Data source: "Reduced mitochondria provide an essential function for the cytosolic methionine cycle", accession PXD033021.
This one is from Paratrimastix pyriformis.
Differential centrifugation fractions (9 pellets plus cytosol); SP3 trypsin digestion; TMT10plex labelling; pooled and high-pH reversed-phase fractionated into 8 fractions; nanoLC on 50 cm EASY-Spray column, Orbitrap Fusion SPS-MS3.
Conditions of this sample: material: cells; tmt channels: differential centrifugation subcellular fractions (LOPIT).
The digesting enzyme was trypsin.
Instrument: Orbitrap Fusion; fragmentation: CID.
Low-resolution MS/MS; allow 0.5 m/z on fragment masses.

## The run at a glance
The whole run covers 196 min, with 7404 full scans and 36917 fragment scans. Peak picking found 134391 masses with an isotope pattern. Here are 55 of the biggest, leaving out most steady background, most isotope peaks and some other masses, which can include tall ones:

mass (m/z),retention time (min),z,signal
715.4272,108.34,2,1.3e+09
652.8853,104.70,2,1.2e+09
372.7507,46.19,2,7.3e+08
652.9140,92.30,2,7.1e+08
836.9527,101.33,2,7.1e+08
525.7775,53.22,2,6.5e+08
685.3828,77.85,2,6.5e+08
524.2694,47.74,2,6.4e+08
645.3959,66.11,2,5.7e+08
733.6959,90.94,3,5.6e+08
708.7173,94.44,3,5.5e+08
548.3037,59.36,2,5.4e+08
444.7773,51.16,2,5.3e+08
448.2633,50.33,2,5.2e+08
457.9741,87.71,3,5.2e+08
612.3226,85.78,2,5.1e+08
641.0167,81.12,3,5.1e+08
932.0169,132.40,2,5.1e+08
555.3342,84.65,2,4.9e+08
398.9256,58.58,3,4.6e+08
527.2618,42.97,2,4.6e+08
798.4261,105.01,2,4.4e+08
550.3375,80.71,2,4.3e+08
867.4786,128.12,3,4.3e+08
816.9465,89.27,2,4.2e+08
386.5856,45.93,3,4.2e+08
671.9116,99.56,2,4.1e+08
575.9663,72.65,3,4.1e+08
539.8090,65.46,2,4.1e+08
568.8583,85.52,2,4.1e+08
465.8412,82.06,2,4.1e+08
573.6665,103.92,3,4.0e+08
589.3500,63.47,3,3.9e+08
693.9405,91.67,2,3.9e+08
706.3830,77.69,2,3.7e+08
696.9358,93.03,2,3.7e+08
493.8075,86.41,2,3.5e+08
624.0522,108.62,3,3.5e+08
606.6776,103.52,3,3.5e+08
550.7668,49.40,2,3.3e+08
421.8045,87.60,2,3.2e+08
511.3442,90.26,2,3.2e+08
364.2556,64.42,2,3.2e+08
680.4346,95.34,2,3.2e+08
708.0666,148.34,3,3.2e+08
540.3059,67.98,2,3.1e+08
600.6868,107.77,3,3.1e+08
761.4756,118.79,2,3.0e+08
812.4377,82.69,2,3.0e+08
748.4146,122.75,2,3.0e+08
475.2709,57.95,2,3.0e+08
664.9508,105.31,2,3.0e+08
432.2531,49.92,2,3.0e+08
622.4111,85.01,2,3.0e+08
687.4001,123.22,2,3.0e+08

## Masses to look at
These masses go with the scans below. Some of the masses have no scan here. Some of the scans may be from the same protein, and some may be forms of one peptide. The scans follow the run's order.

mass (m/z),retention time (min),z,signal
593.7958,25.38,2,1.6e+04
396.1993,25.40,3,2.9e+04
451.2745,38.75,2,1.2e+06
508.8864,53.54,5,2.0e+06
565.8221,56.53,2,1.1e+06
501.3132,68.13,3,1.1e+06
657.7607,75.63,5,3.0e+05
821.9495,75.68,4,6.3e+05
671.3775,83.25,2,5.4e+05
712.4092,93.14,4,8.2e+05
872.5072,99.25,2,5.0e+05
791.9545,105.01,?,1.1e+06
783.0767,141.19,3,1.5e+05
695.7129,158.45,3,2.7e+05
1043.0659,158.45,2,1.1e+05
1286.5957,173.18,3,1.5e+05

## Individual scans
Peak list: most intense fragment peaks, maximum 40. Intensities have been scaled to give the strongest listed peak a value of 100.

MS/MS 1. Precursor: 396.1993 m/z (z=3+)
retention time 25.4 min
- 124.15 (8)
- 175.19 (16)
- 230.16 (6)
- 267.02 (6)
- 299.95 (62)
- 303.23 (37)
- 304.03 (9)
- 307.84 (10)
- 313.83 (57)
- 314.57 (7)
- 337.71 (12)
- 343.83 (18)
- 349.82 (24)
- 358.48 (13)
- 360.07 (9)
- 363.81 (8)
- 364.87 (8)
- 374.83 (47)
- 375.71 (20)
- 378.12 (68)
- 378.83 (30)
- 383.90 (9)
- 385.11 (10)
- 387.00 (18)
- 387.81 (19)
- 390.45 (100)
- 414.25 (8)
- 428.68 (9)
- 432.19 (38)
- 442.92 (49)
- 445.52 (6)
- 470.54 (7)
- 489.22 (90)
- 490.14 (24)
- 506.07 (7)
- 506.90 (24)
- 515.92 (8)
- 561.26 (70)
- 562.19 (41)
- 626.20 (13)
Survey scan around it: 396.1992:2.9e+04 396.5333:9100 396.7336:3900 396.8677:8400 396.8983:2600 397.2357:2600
Proposed sequence: (+229.16)-AMGHEEQR
Reliability: firm, 99%
Source protein: Uncharacterized protein (PAPYR_10120, A0ABQ8UCE1)
Peak labels: y1 = 175.19, y2 = 303.23, b4(2+) = 313.83, y5(2+) = 349.82, y6(2+) or b5(2+) = 378.12, prec-H2O(3+) = 390.45, y3 or b2 = 432.19, b6(2+) = 442.92, b3 = 489.22, b3+i = 490.14, b7(2+) = 506.90, y4 = 561.26, b4 = 626.20

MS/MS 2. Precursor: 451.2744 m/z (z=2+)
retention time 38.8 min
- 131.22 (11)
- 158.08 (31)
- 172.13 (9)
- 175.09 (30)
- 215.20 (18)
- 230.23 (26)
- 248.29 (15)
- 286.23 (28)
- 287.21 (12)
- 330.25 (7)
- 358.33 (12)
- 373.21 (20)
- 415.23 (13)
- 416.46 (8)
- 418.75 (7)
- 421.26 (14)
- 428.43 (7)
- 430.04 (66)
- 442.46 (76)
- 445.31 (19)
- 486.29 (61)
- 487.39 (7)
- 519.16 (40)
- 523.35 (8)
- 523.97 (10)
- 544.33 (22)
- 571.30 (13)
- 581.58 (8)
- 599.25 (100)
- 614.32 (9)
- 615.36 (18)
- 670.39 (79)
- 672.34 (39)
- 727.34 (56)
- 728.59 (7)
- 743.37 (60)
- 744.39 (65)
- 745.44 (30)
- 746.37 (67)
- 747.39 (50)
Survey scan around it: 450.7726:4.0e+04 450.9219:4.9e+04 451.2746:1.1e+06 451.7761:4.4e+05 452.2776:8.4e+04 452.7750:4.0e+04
Proposed sequence: (+229.16)-GAGAIAGR
Reliability: firm, 99%
Source protein: Uncharacterized protein (PAPYR_10120, A0ABQ8UCE1)
Peak labels: y1 = 175.09, y3-NH3 = 286.23, b1 = 287.21, a2 = 330.25, b2 = 358.33, b3 = 415.23, prec-H2O(2+) = 442.46, b4 = 486.29, y6 = 544.33, b5 = 599.25, y7 = 615.36, b6 = 670.39, b7 = 727.34

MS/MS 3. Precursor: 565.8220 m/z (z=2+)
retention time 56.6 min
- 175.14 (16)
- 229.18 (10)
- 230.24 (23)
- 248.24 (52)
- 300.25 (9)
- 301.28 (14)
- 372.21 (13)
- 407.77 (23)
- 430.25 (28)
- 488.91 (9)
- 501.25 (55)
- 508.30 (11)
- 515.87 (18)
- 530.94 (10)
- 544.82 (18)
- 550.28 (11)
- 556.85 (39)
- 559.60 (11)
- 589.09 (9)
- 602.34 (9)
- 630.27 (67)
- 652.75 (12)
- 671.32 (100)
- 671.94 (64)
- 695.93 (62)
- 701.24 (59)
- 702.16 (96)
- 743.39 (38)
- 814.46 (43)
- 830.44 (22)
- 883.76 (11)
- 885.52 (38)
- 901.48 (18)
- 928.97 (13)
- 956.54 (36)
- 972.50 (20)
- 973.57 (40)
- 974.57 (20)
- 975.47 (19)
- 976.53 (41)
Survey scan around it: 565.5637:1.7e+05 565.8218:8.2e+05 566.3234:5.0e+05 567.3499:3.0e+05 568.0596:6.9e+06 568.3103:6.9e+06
Proposed sequence: (+229.16)-AEAELAAAR
Reliability: firm, 99%
Source protein: Calponin-homology (CH) domain-containing protein (PAPYR_215, A0ABQ8UVR9)
Peak labels: y1 = 175.14, y2-NH3 = 229.18, b1 = 301.28, b2 = 430.25, y5 or b3 = 501.25, prec-H2O(2+) = 556.85, a4 = 602.34, y6 or b4 = 630.27, y7 = 701.24, b5 = 743.39, b6 = 814.46, y8 = 830.44, b7 = 885.52, b8 = 956.54

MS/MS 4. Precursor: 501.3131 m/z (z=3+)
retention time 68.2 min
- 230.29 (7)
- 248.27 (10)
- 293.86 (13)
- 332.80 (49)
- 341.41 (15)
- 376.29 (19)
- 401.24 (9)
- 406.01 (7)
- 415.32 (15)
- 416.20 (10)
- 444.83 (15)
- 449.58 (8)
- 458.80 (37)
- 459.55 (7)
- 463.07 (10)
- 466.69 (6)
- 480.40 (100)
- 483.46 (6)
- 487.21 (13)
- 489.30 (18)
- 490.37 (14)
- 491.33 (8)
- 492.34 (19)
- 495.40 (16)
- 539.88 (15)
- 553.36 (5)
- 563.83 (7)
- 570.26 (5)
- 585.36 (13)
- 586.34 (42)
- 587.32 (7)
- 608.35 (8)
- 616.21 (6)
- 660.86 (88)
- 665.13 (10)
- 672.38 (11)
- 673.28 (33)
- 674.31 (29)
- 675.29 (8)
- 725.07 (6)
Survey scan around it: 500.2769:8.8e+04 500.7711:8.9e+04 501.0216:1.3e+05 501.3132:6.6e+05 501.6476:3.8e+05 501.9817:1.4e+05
Proposed sequence: (+229.16)-RPGAAFSPIK(+229.16)
Reliability: firm, 99%
Source protein: DNA mismatch repair protein Msh6 (PAPYR_8310, A0ABQ8UFL5)
Peak labels: y3(2+) = 293.86, b5-H2O(2+) = 332.80, y1 = 376.29, b6(2+) = 415.32, b7(2+) = 458.80, b2 = 483.46, y2 = 489.30, prec-H2O(3+) = 495.40, b9(2+) = 563.83, y3 = 586.34, y3+i = 587.32, y4 = 673.28

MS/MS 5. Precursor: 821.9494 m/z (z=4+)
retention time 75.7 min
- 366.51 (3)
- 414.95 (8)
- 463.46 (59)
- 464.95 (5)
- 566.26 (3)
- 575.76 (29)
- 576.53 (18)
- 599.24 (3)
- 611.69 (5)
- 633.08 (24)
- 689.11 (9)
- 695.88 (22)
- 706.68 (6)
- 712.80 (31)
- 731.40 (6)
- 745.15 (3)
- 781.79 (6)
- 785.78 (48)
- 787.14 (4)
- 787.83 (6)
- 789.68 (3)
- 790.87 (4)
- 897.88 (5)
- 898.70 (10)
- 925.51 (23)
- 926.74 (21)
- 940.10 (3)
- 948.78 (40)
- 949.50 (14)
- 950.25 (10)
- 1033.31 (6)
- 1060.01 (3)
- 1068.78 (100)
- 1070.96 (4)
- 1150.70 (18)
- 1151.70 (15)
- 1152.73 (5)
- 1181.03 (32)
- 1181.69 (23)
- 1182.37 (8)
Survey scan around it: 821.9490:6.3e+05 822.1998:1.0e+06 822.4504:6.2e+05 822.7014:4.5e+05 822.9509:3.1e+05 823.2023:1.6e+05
Proposed sequence: (+229.16)-QDK(+229.16)EAATPAAQPGATPAAPQPPPEEK(+229.16)
Reliability: good, 90%
Source protein: 26S proteasome non-ATPase regulatory subunit 7 B (PAPYR_5107, A0ABQ8UIJ9)
Peak labels: y4(2+) = 366.51, y5(2+) = 414.95, y6(2+) = 463.46, y8(2+) = 575.76, y11(2+) = 695.88, y4 = 731.40, b11(2+) = 785.78, b14(2+) = 897.88, y6 = 925.51, b15(2+) = 948.78, y17-NH3(2+) or y17-H2O(2+) = 949.50, y8 = 1150.70, y8+i = 1151.70, b20(2+) = 1181.03

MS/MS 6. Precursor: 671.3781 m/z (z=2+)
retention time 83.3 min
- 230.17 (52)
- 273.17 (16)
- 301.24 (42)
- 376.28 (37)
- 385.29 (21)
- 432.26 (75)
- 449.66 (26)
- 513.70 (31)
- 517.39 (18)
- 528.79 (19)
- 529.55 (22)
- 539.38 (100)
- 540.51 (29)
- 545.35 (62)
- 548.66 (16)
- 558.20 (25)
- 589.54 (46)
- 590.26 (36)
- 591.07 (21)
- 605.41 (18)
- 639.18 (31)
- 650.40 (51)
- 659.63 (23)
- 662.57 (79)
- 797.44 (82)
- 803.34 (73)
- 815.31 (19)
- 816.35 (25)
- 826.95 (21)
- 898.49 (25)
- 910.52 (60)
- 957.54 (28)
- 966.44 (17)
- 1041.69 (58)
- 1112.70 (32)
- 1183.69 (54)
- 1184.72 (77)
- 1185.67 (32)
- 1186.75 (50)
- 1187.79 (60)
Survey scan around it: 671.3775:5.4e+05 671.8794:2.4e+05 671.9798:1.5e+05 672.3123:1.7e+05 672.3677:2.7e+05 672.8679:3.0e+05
Proposed sequence: (+229.16)-AMIEEYK(+229.16)
Reliability: firm, 98%
Source protein: Calponin-homology (CH) domain-containing protein (PAPYR_215, A0ABQ8UVR9)
Peak labels: a1 = 273.17, b1 = 301.24, y1 = 376.28, b2 = 432.26, a3 = 517.39, y2 = 539.38, y2+i = 540.51, b3 = 545.35, prec-H2O(2+) = 662.57, y4 = 797.44, b5 = 803.34, y5 = 910.52, b6 = 966.44, y6 = 1041.69

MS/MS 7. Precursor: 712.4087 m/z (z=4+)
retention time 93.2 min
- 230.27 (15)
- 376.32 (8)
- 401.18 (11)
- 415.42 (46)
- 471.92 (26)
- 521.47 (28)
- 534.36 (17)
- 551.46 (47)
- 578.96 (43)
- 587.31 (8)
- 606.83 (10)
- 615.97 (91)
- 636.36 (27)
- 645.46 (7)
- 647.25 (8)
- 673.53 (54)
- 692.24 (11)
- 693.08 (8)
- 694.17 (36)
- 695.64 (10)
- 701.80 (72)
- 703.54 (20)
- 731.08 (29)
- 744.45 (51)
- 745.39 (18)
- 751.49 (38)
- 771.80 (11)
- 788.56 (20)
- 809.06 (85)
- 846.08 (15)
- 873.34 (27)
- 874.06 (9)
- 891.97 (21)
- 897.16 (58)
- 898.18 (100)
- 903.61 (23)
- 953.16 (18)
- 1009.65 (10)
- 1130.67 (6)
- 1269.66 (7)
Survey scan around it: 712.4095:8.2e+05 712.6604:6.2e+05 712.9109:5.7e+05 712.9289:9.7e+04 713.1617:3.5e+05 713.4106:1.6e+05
Proposed sequence: (+229.16)-K(+229.16)IEIVDDDDDEK(+229.16)PLGTK(+229.16)
Reliability: firm, 99%
Source protein: DNA mismatch repair protein Msh6 (PAPYR_8310, A0ABQ8UFL5)
Peak labels: y1 = 376.32, b3(2+) = 415.42, b4(2+) = 471.92, b5(2+) = 521.47, y3 = 534.36, y6(2+) = 551.46, b6(2+) = 578.96, b1 = 587.31, y7(2+) = 615.97, b7(2+) = 636.36, y4 = 647.25, y8(2+) or y14(3+) = 673.53, b8(2+) = 694.17, b12(3+) = 701.80, y9(2+) = 731.08, y5 = 744.45, y5+i = 745.39, b9(2+) = 751.49, b14(3+) = 771.80, y10(2+) = 788.56, b10(2+) = 809.06, y11(2+) = 846.08, b11(2+) = 873.34, y12(2+) = 903.61, y13(2+) = 953.16, y14(2+) = 1009.65, y16(2+) = 1130.67

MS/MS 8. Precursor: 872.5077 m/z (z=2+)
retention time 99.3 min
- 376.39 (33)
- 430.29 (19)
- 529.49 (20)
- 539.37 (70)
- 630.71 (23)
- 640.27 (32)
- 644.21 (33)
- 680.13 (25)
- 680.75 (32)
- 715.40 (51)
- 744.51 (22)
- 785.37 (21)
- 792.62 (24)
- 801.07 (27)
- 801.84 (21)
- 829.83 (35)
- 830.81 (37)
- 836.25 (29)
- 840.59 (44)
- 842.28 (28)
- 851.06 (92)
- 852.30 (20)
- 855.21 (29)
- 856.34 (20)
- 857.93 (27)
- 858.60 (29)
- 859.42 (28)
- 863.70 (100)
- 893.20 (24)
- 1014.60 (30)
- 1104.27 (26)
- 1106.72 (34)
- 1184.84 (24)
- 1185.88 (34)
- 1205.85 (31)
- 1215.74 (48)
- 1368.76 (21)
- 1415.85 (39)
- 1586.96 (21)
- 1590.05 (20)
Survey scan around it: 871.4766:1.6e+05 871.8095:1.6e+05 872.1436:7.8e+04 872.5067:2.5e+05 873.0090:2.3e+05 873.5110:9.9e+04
Proposed sequence: (+229.16)-VTVTNNTFVYK(+229.16)
Reliability: firm, 99%
Source protein: Senescence domain-containing protein (PAPYR_4534, A0ABQ8UQ63)
Peak labels: y1 = 376.39, b2 = 430.29, b3 = 529.49, y2 = 539.37, b5 = 744.51, b6-H2O = 840.59, b6 = 858.60, prec-H2O(2+) = 863.70, b8 = 1106.72, b9 = 1205.85, y8 = 1215.74, b10 = 1368.76, y10 = 1415.85

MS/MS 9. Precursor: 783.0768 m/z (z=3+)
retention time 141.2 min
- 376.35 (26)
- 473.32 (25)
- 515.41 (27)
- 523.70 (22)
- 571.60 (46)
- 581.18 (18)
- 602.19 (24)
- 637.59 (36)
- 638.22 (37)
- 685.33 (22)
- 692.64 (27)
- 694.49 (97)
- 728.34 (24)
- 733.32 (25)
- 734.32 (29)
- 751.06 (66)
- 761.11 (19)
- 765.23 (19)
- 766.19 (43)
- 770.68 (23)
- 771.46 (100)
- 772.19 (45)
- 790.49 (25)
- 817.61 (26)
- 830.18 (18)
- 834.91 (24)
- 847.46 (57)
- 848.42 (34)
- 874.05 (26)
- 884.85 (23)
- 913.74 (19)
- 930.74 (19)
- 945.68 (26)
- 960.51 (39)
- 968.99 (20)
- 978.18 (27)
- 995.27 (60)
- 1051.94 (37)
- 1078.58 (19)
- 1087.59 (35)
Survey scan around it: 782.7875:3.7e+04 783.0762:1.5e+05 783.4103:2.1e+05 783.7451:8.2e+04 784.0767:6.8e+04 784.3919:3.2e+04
Proposed sequence: (+229.16)-SGTDNQLTLDLINMNELAR
Reliability: good, 90%
Source protein: Uncharacterized protein (PAPYR_1518, A0ABQ8USN5)
Peak labels: b9-H2O(2+) = 571.60, y5 = 602.19, b10(2+) = 638.22, b11(2+) = 694.49, y6 = 733.32, b12(2+) = 751.06, y7 = 847.46, y7+i = 848.42, b15(2+) = 930.74, b7 = 945.68, y8 = 960.51, b16(2+) = 995.27, b17(2+) = 1051.94

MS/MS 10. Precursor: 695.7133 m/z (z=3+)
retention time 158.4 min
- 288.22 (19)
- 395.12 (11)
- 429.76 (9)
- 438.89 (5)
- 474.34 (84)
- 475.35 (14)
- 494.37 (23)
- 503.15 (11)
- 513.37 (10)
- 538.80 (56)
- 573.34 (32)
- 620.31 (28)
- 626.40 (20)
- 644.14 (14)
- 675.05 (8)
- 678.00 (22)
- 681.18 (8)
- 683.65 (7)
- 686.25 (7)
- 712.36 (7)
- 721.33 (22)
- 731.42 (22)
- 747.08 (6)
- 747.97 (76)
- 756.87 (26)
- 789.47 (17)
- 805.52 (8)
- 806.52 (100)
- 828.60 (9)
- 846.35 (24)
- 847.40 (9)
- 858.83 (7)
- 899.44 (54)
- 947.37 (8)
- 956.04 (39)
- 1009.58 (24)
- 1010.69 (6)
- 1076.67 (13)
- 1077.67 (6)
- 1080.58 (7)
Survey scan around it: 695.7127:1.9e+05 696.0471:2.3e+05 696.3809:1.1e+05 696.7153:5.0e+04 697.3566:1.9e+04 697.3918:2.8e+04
Proposed sequence: (+229.16)-LAVLYSEAYDSAVWLR
Reliability: firm, 99%
Source protein: Uncharacterized protein (PAPYR_10120, A0ABQ8UCE1)
Peak labels: y2 = 288.22, b6(2+) = 438.89, y3 = 474.34, y3+i = 475.35, b3 = 513.37, b8(2+) = 538.80, y4 = 573.34, b9(2+) = 620.31, b4 = 626.40, b10(2+) = 678.00, b11-H2O(2+) = 712.36, b11(2+) or y12-H2O(2+) = 721.33, y6 = 731.42, b12-H2O(2+) = 747.97, b12(2+) = 756.87, b5 = 789.47, b13(2+) = 806.52, y7 = 846.35, y7+i = 847.40, b14(2+) = 899.44, b15(2+) = 956.04, y8 = 1009.58, y8+i = 1010.69, b8 = 1076.67, b8+i = 1077.67, y9 = 1080.58

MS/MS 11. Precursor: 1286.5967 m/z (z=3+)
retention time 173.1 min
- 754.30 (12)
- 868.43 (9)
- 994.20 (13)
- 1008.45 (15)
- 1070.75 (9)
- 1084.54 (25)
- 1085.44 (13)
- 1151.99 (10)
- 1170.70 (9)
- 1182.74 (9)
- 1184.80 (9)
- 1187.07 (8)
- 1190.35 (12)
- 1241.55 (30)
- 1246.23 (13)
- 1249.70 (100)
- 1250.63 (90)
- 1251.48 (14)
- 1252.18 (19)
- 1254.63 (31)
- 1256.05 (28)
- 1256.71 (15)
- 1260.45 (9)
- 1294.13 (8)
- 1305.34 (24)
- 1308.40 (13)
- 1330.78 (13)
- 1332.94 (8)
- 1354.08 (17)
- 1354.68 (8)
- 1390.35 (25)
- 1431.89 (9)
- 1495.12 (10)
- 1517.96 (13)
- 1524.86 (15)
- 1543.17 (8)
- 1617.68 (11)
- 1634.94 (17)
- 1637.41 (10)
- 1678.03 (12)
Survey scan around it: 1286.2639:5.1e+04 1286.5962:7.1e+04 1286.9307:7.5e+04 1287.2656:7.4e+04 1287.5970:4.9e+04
Proposed sequence: (+229.16)-VEVTNC(+57.02)FAVPFEENDDGSTWFVDTNYITAMR selected as M+1
Reliability: good, 90%
Source protein: 26S proteasome non-ATPase regulatory subunit 7 B (PAPYR_5107, A0ABQ8UIJ9)
Peak labels: y6 = 754.30, y7 = 868.43, y9 = 1084.54, y9+i = 1085.44, y20(2+) = 1182.74, b9 = 1249.70, b9+i = 1250.63, y21(2+) = 1256.05, y11 = 1330.78, y23(2+) = 1354.08, b24(2+) = 1495.12, y13 = 1617.68

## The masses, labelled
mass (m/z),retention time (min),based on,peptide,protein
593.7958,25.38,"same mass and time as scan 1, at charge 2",(+229.16)-AMGHEEQR,Uncharacterized protein (A0ABQ8UCE1)
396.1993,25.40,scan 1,(+229.16)-AMGHEEQR,Uncharacterized protein (A0ABQ8UCE1)
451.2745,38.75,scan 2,(+229.16)-GAGAIAGR,Uncharacterized protein (A0ABQ8UCE1)
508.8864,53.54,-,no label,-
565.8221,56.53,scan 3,(+229.16)-AEAELAAAR,Calponin-homology (CH) domain-containing protein (A0ABQ8UVR9)
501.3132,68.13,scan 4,(+229.16)-RPGAAFSPIK(+229.16),DNA mismatch repair protein Msh6 (A0ABQ8UFL5)
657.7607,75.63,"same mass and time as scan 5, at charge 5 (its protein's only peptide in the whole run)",(+229.16)-QDK(+229.16)EAATPAAQPGATPAAPQPPPEEK(+229.16),26S proteasome non-ATPase regulatory subunit 7 B (A0ABQ8UIJ9) (rests on one peptide)
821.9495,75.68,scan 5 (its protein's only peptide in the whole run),(+229.16)-QDK(+229.16)EAATPAAQPGATPAAPQPPPEEK(+229.16),26S proteasome non-ATPase regulatory subunit 7 B (A0ABQ8UIJ9) (rests on one peptide)
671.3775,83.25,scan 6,(+229.16)-AMIEEYK(+229.16),Calponin-homology (CH) domain-containing protein (A0ABQ8UVR9)
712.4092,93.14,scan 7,(+229.16)-K(+229.16)IEIVDDDDDEK(+229.16)PLGTK(+229.16),DNA mismatch repair protein Msh6 (A0ABQ8UFL5)
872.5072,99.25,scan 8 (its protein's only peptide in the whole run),(+229.16)-VTVTNNTFVYK(+229.16),Senescence domain-containing protein (A0ABQ8UQ63) (rests on one peptide)
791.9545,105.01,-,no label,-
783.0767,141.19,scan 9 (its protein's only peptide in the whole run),(+229.16)-SGTDNQLTLDLINMNELAR,Uncharacterized protein (A0ABQ8USN5) (rests on one peptide)
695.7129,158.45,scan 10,(+229.16)-LAVLYSEAYDSAVWLR,Uncharacterized protein (A0ABQ8UCE1)
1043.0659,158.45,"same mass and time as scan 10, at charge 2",(+229.16)-LAVLYSEAYDSAVWLR,Uncharacterized protein (A0ABQ8UCE1)
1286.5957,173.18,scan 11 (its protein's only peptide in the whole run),(+229.16)-VEVTNC(+57.02)FAVPFEENDDGSTWFVDTNYITAMR selected as M+1,26S proteasome non-ATPase regulatory subunit 7 B (A0ABQ8UIJ9) (rests on one peptide)

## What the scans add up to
- Scans 1, 2 and 10: 3 peptides of Uncharacterized protein (PAPYR_10120, A0ABQ8UCE1). These scans cover residues 120-127, 288-303 and 329-336 of its 633 residues.
- Scans 3 and 6: 2 peptides of Calponin-homology (CH) domain-containing protein (PAPYR_215, A0ABQ8UVR9). These scans cover residues 1122-1128 and 1145-1153 of its 1339 residues.
- Scans 4 and 7: 2 peptides of DNA mismatch repair protein Msh6 (PAPYR_8310, A0ABQ8UFL5). These scans cover residues 84-100 and 388-397 of its 653 residues.
- Scans 5 and 11: 2 peptides of 26S proteasome non-ATPase regulatory subunit 7 B (PAPYR_5107, A0ABQ8UIJ9). These scans cover residues 74-104 and 349-374 of its 377 residues.